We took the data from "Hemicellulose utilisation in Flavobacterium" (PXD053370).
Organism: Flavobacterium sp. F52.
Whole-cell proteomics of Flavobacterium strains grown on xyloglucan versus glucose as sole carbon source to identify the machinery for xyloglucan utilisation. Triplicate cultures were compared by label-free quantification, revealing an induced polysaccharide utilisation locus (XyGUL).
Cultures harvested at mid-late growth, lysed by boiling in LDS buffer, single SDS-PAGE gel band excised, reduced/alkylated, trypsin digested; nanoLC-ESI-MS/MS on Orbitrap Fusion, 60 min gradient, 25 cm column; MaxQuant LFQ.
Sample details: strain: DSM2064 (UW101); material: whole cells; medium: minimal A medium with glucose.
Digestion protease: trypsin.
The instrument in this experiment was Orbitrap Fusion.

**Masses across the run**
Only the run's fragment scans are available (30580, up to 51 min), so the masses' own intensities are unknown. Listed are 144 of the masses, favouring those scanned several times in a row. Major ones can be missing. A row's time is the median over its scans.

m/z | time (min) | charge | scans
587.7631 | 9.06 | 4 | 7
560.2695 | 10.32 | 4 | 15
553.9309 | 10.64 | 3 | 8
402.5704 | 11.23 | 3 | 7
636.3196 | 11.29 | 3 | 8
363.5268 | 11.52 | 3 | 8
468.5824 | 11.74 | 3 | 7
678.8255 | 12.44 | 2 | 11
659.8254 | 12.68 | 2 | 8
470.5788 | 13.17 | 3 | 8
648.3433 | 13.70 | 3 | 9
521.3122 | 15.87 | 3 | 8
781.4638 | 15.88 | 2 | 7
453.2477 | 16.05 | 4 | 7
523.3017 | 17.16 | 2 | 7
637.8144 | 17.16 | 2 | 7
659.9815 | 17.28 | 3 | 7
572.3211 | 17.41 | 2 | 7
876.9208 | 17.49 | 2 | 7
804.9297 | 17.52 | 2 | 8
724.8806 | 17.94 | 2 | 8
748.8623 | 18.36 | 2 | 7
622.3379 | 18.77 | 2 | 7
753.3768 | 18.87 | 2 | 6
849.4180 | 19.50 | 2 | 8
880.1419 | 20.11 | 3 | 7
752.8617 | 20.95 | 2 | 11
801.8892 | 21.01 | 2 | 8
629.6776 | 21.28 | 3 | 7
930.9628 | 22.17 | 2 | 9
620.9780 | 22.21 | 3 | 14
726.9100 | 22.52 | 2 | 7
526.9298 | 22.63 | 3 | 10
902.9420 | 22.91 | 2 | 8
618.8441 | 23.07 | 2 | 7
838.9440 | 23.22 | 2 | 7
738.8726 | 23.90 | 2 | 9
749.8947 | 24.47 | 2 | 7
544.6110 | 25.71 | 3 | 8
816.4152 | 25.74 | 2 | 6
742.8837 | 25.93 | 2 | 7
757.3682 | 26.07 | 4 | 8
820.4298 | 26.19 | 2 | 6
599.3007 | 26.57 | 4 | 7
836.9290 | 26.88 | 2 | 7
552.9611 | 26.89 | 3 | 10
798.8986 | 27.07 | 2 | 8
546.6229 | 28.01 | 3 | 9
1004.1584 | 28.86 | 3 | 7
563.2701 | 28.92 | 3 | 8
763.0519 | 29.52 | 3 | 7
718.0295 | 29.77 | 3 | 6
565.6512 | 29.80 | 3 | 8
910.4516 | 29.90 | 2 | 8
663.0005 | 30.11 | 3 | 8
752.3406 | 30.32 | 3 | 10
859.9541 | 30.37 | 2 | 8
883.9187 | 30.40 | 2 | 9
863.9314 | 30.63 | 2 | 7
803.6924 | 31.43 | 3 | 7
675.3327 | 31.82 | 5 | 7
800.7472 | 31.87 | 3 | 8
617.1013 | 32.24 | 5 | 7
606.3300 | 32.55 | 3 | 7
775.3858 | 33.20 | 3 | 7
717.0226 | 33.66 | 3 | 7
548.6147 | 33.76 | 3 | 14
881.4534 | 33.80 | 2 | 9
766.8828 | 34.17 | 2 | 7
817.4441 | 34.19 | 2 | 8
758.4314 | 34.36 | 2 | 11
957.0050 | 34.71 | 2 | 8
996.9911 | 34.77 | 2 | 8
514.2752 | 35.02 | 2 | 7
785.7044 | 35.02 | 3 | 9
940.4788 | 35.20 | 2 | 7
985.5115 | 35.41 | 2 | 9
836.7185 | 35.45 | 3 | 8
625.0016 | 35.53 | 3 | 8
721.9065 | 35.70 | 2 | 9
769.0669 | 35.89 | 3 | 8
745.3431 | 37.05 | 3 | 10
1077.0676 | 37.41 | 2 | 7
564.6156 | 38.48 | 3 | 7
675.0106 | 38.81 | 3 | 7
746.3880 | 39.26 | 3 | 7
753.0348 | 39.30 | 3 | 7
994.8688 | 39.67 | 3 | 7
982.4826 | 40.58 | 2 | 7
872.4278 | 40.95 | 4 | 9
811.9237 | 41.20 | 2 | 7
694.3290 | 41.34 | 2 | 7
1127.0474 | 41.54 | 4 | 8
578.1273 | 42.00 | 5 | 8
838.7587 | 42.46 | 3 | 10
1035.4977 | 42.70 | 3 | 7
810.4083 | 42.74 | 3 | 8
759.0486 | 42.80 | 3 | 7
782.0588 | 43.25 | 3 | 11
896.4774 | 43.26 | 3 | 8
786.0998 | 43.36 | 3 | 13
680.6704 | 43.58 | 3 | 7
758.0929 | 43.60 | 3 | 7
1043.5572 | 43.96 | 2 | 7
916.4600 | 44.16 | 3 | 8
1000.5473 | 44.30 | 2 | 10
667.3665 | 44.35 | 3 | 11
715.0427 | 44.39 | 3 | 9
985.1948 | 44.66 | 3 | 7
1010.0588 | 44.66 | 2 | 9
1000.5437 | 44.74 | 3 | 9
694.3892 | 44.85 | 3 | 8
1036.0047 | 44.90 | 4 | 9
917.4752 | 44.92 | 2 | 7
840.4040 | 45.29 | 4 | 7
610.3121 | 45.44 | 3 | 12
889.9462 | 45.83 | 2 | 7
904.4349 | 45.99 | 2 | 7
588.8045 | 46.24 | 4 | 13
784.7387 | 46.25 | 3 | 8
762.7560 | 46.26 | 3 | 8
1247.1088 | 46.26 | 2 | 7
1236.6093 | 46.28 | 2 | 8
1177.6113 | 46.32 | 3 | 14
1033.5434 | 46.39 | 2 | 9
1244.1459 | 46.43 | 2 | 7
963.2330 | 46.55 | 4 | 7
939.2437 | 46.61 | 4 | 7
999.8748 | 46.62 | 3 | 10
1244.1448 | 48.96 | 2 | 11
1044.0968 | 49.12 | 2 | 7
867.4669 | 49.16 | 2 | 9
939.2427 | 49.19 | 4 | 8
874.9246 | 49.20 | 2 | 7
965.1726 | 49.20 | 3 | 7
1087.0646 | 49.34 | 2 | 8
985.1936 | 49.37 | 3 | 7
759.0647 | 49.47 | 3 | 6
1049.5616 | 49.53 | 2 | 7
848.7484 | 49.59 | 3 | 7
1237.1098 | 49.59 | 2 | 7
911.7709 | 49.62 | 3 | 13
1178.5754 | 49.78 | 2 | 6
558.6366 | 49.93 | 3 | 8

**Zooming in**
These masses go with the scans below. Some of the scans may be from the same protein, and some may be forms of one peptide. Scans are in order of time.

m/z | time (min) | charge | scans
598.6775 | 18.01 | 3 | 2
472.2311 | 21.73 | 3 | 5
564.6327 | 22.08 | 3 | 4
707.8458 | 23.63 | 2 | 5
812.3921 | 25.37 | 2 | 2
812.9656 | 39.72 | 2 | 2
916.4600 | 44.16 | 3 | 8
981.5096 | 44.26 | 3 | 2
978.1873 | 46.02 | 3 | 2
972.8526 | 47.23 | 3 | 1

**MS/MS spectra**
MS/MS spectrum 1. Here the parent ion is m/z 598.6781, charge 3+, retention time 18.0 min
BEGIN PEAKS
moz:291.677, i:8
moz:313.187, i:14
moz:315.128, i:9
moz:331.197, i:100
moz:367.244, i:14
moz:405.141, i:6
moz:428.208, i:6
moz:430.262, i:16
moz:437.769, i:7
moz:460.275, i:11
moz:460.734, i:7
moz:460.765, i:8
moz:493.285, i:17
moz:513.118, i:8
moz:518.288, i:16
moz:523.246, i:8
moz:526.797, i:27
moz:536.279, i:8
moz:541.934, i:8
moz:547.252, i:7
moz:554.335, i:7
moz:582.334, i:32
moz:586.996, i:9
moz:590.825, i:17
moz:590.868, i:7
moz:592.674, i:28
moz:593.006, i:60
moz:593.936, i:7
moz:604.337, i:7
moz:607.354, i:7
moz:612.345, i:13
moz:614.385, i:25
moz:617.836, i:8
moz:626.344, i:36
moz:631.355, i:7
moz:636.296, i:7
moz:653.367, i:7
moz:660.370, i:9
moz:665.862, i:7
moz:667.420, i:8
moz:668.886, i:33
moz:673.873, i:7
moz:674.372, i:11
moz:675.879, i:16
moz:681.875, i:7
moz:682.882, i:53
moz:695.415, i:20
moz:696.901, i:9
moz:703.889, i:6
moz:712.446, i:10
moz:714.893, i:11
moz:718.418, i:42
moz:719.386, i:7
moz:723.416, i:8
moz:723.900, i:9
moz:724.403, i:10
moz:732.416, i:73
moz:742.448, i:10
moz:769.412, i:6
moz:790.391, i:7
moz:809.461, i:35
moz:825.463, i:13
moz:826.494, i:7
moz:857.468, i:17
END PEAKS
Hits:
- RPISQLNKDQALVPSK, almost certain, 99%
Matched peaks: 291.677 [b5^2], 313.187 [y3-H2O], 315.128 [internal-DQA], 331.197 [y3], 367.244 [b3], 430.262 [y4], 460.275 [b8-H2O^2], 460.765 [b8-NH3^2], 493.285 [y9^2], 518.288 [b9-NH3^2], 526.797 [b9^2], 582.334 [b5], 590.825 [b10^2], 592.674 [precursor-H2O^3], 593.006 [precursor-NH3^3], 614.385 [y6], 617.836 [b11-NH3^2], 626.344 [b11^2], 667.420 [a6], 673.873 [b12-H2O^2], 674.372 [b12-NH3^2], 682.882 [b12^2], 695.415 [b6], 723.416 [b13-H2O^2], 723.900 [b13-NH3^2], 724.403 [b13-NH3^2 isotope], 732.416 [b13^2], 742.448 [y7], 809.461 [b7], 857.468 [y8]

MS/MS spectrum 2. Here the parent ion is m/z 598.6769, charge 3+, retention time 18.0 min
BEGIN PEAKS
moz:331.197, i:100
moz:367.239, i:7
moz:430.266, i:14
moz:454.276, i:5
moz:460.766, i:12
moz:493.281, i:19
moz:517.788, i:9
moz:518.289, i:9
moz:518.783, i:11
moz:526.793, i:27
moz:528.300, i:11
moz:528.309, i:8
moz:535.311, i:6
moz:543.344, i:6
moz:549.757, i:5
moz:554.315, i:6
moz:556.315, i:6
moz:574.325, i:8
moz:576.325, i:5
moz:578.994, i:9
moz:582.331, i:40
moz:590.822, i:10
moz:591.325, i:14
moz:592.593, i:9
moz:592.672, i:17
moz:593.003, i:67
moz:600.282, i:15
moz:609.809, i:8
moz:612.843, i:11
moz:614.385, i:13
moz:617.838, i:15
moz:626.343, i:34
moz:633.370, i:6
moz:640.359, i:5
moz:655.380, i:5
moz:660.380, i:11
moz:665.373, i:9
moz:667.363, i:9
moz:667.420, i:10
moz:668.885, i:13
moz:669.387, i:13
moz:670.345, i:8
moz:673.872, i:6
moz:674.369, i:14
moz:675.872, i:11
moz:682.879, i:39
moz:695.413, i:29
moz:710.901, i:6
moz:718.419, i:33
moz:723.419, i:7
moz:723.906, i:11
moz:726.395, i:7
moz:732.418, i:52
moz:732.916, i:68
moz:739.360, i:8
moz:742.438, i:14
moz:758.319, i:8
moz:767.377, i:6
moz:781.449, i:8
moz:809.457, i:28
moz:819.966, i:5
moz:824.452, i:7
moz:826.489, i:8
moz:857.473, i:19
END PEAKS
The same precursor as scan 1 and at about the same time. The peaks in common include scan 1's b12^2, b13^2, y3, y4, y6, y7, y8 and y9^2.
Hits:
- RPISQLNKDQALVPSK, almost certain, 99%
Matched peaks: 331.197 [y3], 367.239 [b3], 430.266 [y4], 454.276 [b4], 460.766 [b8-NH3^2], 493.281 [y9^2], 517.788 [b9-H2O^2], 518.289 [b9-NH3^2], 526.793 [b9^2], 543.344 [y5], 582.331 [b5], 590.822 [b10^2], 591.325 [b10^2 isotope], 592.672 [precursor-H2O^3], 593.003 [precursor-NH3^3], 614.385 [y6], 617.838 [b11-NH3^2], 626.343 [b11^2], 667.420 [a6], 673.872 [b12-H2O^2], 674.369 [b12-NH3^2], 682.879 [b12^2], 695.413 [b6], 723.419 [b13-H2O^2], 723.906 [b13-NH3^2], 732.418 [b13^2], 732.916 [b13^2 isotope], 742.438 [y7], 809.457 [b7], 824.452 [b15^2], 857.473 [y8]

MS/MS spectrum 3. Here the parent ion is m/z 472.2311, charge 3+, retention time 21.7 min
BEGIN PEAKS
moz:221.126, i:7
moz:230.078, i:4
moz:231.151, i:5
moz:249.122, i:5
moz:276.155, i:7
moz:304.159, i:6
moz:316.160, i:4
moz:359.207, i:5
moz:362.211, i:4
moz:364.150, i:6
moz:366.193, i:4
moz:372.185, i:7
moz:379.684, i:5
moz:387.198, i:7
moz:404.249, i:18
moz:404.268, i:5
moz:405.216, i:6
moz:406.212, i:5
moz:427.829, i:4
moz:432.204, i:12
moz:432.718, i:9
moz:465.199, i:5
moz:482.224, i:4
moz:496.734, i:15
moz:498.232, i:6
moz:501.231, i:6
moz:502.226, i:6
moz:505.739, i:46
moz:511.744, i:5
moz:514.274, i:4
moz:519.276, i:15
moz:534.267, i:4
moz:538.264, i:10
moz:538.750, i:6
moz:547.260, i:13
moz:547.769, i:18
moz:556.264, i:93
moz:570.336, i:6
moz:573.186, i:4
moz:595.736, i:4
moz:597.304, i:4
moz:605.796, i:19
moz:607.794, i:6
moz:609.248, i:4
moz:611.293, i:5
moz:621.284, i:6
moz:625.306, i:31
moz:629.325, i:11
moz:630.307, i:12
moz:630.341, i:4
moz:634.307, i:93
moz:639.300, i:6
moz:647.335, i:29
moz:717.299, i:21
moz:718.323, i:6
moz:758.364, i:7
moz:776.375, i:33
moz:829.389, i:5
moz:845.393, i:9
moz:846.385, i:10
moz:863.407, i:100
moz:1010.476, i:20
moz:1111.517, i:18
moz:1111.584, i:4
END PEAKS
Hits:
- FGVTFSEQDKEK, almost certain, 99%
Matched peaks: 221.126 [internal-TF-CO], 249.122 [internal-TF], 276.155 [y2], 364.150 [internal-FSE], 372.185 [internal-QDK], 379.684 [y6-H2O^2], 387.198 [b4-H2O], 404.249 [y3], 405.216 [b4], 432.204 [y7^2], 465.199 [internal-TFSE], 496.734 [y8-H2O^2], 501.231 [internal-EQDK], 505.739 [y8^2], 519.276 [y4], 534.267 [b5-H2O], 547.260 [y9-H2O^2], 556.264 [y9^2], 605.796 [y10^2], 625.306 [y11-H2O^2], 629.325 [y5-H2O], 630.307 [y5-NH3], 634.307 [y11^2], 647.335 [y5], 758.364 [y6-H2O], 776.375 [y6], 845.393 [y7-H2O], 846.385 [y7-NH3], 863.407 [y7], 1010.476 [y8], 1111.517 [y9]

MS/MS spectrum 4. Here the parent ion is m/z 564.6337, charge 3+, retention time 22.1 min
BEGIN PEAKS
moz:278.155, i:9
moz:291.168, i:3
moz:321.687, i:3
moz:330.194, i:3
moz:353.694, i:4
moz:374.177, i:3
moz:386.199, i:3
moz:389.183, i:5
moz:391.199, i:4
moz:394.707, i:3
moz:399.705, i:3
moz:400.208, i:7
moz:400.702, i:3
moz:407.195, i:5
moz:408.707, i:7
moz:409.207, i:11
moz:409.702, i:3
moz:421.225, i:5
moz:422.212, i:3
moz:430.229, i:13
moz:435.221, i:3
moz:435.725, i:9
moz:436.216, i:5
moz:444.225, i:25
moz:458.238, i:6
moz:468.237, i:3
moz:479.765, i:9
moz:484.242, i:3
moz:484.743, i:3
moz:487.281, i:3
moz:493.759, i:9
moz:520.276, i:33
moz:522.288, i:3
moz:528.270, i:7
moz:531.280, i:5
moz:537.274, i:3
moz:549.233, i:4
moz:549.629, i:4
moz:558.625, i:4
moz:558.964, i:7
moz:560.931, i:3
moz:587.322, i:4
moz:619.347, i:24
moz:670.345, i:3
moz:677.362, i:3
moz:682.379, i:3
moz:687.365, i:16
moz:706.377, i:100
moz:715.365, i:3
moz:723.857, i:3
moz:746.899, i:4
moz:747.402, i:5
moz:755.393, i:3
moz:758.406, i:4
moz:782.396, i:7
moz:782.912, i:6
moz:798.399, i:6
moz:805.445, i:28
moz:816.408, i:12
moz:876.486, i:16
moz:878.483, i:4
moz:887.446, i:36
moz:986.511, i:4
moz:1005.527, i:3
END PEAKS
Hits:
- KKEETAEAVSVIEMK, almost certain, 99%
Matched peaks: 278.155 [y2], 353.694 [y6^2], 389.183 [y3-H2O], 399.705 [b7-H2O^2], 407.195 [y3], 408.707 [b7^2], 430.229 [y8-NH3^2], 435.221 [b8-H2O^2], 444.225 [b8^2], 493.759 [b9^2], 520.276 [y4], 528.270 [b10-H2O^2], 537.274 [b10^2], 558.625 [precursor-H2O^3], 558.964 [precursor-H2O^3 isotope], 619.347 [y5], 670.345 [b6-NH3], 687.365 [b6], 706.377 [y6], 782.396 [y14^2], 798.399 [b7-H2O], 805.445 [y7], 816.408 [b7], 876.486 [y8], 887.446 [b8], 986.511 [b9], 1005.527 [y9]

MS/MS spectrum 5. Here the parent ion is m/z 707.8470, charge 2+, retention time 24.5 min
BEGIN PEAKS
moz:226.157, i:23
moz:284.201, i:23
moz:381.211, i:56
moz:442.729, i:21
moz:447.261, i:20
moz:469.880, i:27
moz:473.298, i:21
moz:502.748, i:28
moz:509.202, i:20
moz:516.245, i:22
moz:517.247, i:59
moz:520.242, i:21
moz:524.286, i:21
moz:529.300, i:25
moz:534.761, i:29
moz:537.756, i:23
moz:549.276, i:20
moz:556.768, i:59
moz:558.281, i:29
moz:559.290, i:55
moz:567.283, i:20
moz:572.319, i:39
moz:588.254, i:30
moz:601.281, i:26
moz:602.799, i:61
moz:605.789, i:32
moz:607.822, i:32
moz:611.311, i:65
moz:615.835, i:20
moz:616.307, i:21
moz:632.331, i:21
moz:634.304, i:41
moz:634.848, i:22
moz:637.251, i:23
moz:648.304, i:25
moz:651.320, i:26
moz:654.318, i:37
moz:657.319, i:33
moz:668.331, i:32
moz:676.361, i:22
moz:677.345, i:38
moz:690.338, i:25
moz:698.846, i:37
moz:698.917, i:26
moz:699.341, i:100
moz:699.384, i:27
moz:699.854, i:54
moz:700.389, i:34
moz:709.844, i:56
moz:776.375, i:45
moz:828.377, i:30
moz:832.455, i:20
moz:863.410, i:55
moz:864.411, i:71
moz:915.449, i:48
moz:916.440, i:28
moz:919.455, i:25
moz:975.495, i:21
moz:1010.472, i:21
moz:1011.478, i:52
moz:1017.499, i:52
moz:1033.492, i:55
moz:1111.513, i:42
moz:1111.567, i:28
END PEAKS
Same neutral mass as scan 3, in a different charge state, but 3 min later. The peaks in common include scan 3's y6, y7, y8, y9, y10^2 and y11^2.
Hits:
- FGVTFSEQDKEK, highly likely, 90%
Matched peaks: 605.789 [y10^2], 634.304 [y11^2], 698.846 [precursor-H2O^2], 699.341 [precursor-NH3^2], 776.375 [y6], 863.410 [y7], 1010.472 [y8], 1111.513 [y9]

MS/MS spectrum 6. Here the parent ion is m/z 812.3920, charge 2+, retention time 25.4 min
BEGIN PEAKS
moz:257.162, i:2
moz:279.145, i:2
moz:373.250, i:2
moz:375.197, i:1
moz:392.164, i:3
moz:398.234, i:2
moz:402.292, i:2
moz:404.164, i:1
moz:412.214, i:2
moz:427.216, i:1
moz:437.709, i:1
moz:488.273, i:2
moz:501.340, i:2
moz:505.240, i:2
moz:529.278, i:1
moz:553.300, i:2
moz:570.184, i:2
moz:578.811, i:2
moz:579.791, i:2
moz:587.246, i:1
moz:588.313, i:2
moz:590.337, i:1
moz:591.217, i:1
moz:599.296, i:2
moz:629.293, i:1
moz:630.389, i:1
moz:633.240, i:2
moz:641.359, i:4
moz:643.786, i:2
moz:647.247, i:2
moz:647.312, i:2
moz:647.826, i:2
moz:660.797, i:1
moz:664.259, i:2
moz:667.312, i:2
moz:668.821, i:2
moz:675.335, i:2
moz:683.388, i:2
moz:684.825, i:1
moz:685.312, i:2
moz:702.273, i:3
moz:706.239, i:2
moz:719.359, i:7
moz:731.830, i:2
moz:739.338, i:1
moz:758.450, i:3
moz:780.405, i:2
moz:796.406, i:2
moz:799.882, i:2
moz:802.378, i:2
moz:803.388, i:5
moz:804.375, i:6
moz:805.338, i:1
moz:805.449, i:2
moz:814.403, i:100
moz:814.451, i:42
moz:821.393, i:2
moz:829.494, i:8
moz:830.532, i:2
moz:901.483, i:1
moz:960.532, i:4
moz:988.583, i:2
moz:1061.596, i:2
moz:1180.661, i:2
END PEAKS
Hits:
- ADFDNTMAQEVVRK, highly likely, 90%
Matched peaks: 579.791 [y10-NH3^2], 588.313 [y10^2], 630.389 [y5], 664.259 [b6], 719.359 [y12^2], 739.338 [b13^2], 758.450 [y6], 803.388 [precursor-H2O^2], 829.494 [y7], 960.532 [y8], 1061.596 [y9]

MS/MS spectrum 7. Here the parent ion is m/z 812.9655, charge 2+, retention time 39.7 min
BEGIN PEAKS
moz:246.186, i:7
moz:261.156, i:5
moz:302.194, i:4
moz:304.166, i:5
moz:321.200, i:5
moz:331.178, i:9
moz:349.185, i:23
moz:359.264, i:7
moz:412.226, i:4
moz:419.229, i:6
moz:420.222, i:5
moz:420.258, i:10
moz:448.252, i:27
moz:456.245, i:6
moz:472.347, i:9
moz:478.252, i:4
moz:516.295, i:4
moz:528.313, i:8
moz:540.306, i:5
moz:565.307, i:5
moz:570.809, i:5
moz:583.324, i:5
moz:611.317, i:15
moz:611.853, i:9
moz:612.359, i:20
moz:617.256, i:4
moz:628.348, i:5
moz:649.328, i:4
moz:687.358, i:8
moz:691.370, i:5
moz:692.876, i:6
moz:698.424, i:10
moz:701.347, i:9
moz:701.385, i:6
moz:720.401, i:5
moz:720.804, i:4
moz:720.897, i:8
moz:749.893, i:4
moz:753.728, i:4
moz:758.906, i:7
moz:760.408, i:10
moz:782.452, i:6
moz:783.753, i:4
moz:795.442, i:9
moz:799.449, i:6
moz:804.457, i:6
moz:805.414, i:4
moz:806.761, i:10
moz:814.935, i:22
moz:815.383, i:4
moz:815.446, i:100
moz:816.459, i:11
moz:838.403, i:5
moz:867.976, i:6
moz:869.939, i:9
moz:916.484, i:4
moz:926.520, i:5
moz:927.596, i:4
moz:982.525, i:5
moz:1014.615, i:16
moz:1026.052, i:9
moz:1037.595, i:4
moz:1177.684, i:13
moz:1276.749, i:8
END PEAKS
Hits:
- GKYVYSDLNLLLVK, almost certain, 99%
Matched peaks: 331.178 [b3-H2O], 349.185 [b3], 359.264 [y3], 420.258 [a4], 448.252 [b4], 456.245 [internal-DLNL], 472.347 [y4], 583.324 [a5], 611.317 [b5], 720.401 [y12^2], 720.897 [y12^2 isotope], 804.457 [precursor-NH3^2], 1014.615 [y9], 1177.684 [y10], 1276.749 [y11]

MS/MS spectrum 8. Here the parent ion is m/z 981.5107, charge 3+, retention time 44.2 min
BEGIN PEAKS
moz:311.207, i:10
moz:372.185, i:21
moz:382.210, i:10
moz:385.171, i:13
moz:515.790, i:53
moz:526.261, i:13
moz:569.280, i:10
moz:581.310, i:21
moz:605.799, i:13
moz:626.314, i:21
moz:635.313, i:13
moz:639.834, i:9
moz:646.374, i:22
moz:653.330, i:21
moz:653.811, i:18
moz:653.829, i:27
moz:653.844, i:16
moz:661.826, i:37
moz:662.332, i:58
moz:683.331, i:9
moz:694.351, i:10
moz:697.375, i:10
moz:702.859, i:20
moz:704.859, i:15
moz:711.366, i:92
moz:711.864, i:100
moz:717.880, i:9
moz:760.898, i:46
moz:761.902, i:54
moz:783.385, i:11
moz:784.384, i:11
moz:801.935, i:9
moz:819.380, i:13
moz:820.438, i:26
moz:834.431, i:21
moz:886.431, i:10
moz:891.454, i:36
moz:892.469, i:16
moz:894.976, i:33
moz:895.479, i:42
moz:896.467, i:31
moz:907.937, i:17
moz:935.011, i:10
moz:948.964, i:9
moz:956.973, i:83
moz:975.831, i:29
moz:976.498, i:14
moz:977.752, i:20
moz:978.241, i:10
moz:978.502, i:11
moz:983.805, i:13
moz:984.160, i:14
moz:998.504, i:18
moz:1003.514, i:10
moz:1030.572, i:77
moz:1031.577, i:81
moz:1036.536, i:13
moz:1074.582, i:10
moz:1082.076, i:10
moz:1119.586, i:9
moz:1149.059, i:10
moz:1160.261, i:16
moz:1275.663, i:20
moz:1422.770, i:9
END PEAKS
Hits:
- DVDKDPLLGSNPAVVFNMPLSSGLLTDK, highly likely, 90%
Matched peaks: 372.185 [internal-LGSN], 515.790 [y10^2], 581.310 [y11^2], 626.314 [b12^2], 646.374 [y6], 661.826 [b13^2], 662.332 [b13^2 isotope], 711.366 [b14^2], 711.864 [y13^2], 760.898 [b15^2], 783.385 [b7], 784.384 [b7 isotope], 801.935 [y15-H2O^2], 820.438 [y8], 834.431 [b16^2], 891.454 [b17^2], 894.976 [y17^2], 895.479 [y17^2 isotope], 896.467 [b8], 956.973 [b18^2], 975.831 [precursor-NH3^3], 1030.572 [y10], 1031.577 [y10 isotope], 1275.663 [y12]

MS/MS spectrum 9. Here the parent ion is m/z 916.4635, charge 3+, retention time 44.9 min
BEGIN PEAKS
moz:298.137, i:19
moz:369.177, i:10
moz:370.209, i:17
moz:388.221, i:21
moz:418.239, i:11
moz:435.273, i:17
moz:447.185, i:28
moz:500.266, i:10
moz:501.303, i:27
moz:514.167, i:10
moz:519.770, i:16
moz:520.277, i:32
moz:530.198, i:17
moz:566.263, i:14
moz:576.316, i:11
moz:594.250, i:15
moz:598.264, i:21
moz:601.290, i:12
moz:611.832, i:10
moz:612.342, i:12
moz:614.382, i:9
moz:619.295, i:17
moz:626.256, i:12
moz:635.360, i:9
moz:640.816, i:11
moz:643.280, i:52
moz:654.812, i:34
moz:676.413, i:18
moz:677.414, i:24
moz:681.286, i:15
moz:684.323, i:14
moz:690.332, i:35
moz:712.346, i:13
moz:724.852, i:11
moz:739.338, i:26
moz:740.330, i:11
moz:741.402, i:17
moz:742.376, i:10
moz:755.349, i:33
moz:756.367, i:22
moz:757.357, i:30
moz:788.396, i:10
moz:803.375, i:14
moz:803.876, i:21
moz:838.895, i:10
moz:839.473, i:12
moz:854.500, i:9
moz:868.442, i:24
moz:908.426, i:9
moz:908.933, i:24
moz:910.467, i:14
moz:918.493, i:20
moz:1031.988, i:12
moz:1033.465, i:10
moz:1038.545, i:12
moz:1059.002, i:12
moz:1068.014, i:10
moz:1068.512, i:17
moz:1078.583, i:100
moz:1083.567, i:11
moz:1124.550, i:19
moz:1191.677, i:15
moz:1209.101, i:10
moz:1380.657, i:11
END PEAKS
Hits:
- YLNNIKDNFDAAPEAASVEALIGLAQ, highly likely, 90%
Matched peaks: 298.137 [internal-APE], 369.177 [internal-AAPE], 370.209 [y4-H2O], 388.221 [y4], 501.303 [y5], 601.290 [b5-NH3], 614.382 [y6], 619.295 [b10^2], 654.812 [b11^2], 690.332 [b12^2], 803.375 [b14^2], 803.876 [b14^2 isotope], 838.895 [b15^2], 908.933 [b17-H2O^2], 910.467 [precursor-H2O^3], 1031.988 [b19^2], 1059.002 [b20-NH3^2], 1209.101 [b23^2]

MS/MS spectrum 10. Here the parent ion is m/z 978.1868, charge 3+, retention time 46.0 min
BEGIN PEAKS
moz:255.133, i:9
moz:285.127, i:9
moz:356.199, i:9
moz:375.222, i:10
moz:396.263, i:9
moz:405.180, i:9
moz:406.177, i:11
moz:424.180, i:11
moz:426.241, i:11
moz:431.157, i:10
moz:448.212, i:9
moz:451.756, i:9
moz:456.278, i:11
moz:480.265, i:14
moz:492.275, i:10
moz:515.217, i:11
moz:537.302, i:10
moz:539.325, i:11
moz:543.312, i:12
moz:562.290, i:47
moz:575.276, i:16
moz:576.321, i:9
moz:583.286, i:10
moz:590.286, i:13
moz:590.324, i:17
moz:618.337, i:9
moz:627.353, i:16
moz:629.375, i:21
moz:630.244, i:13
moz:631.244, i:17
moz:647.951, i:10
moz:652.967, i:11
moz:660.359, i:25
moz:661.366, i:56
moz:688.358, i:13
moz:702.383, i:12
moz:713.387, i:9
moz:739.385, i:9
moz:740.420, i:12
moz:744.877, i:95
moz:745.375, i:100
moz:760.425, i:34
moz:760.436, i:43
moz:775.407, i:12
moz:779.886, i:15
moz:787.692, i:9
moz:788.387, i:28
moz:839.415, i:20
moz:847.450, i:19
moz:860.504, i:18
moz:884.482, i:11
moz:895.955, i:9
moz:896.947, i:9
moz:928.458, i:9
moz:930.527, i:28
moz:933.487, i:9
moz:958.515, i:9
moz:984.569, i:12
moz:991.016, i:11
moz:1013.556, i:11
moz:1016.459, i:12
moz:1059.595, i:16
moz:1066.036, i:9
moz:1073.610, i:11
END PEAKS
Hits:
- VAFAADILSLAALTSPGEM[+15.9949]GAAVVVGTTQR, highly likely, 90%
Matched peaks: 431.157 [internal-PGEM[+15.9949]], 492.275 [y10-H2O^2], 562.290 [y5], 575.276 [b6], 661.366 [y6], 688.358 [b7], 744.877 [y15^2], 745.375 [y15^2 isotope], 760.436 [y7], 779.886 [y16-NH3^2], 788.387 [y16^2], 930.527 [y9]

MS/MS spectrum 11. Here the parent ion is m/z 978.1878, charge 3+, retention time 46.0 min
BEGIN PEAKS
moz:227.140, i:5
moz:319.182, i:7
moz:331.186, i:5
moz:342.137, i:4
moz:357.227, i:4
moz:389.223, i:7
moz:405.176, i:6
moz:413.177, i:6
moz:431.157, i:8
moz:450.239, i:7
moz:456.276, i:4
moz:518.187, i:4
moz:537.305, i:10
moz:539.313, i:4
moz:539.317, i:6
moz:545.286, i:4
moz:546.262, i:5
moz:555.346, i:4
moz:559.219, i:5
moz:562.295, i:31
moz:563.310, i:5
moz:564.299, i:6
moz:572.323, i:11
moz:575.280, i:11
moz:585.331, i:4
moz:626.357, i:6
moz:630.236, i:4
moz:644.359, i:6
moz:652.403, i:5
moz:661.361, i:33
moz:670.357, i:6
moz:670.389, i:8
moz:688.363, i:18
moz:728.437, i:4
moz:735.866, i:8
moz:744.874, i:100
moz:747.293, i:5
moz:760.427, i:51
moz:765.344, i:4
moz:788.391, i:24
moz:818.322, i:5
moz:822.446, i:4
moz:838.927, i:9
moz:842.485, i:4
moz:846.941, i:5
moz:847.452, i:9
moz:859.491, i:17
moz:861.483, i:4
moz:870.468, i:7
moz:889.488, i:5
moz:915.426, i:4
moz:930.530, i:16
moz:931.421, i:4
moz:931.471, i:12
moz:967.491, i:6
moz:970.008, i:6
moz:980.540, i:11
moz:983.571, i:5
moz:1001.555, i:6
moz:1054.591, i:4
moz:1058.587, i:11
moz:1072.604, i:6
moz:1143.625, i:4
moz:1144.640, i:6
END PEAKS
The same precursor as scan 10 and at about the same time. The peaks in common include scan 10's b6, b7, y5, y6, y7, y9, y15^2 and y16^2.
Hits:
- VAFAADILSLAALTSPGEM[+15.9949]GAAVVVGTTQR, almost certain, 98%
Matched peaks: 331.186 [y6^2], 389.223 [b4], 405.176 [internal-FAAD], 431.157 [internal-PGEM[+15.9949]], 559.219 [internal-PGEM[+15.9949]GA], 562.295 [y5], 575.280 [b6], 661.361 [y6], 670.357 [b7-H2O], 688.363 [b7], 735.866 [y15-H2O^2], 744.874 [y15^2], 760.427 [y7], 788.391 [y16^2], 838.927 [y17^2], 842.485 [y8-NH3], 859.491 [y8], 870.468 [b9-H2O], 930.530 [y9], 983.571 [b10-H2O], 1001.555 [b10], 1054.591 [b11-H2O], 1058.587 [y11], 1072.604 [b11], 1143.625 [b12]

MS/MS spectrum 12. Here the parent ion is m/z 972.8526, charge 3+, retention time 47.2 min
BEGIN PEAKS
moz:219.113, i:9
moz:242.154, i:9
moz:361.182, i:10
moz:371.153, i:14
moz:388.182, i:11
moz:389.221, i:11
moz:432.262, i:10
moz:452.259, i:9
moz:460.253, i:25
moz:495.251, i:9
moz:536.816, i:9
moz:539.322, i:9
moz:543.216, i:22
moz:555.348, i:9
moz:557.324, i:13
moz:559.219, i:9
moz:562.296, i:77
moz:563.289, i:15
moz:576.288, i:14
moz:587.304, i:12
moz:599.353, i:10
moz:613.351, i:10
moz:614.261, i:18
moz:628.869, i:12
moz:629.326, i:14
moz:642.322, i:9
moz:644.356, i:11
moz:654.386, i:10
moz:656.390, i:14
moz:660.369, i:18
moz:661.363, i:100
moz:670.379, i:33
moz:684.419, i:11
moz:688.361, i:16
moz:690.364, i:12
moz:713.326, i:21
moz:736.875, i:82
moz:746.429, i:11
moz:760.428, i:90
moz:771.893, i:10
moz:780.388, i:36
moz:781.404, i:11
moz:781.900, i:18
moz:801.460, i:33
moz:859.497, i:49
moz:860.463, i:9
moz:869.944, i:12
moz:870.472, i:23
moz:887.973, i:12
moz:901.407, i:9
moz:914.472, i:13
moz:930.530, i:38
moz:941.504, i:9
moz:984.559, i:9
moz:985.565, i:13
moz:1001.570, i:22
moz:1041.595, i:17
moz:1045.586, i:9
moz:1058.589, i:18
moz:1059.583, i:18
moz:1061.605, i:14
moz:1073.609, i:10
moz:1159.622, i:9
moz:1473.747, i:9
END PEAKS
Against scan 10, the neutral mass is about 16.00 Da lighter. Recurring here: that scan's b7, y5, y6, y7 and y9. Shifted by that mass, divided by the ion's charge: scan 10's y15^2 to 736.875, y16^2 to 780.388.
Hits:
- VAFAADILSLAALTSPGEMGAAVVVGTTQR, highly likely, 90%
Matched peaks: 219.113 [internal-AF], 371.153 [internal-SPGE], 388.182 [internal-GTTQ], 389.221 [b4], 432.262 [a5], 460.253 [b5], 562.296 [y5], 660.369 [a7], 661.363 [y6], 688.361 [b7], 736.875 [y15^2], 760.428 [y7], 771.893 [y16-NH3^2], 780.388 [y16^2], 801.460 [b8], 859.497 [y8], 870.472 [b9-H2O], 914.472 [y19-NH3^2], 930.530 [y9], 984.559 [y10-NH3], 1001.570 [b10], 1058.589 [y11], 1059.583 [y11 isotope]

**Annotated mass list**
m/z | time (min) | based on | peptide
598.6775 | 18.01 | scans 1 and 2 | RPISQLNKDQALVPSK
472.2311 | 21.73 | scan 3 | FGVTFSEQDKEK
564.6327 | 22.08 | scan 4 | KKEETAEAVSVIEMK
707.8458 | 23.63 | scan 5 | FGVTFSEQDKEK
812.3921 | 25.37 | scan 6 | ADFDNTMAQEVVRK
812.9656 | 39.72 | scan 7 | GKYVYSDLNLLLVK
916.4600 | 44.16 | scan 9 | YLNNIKDNFDAAPEAASVEALIGLAQ
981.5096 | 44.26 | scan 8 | DVDKDPLLGSNPAVVFNMPLSSGLLTDK
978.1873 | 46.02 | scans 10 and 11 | VAFAADILSLAALTSPGEM[+15.9949]GAAVVVGTTQR
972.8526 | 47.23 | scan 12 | VAFAADILSLAALTSPGEMGAAVVVGTTQR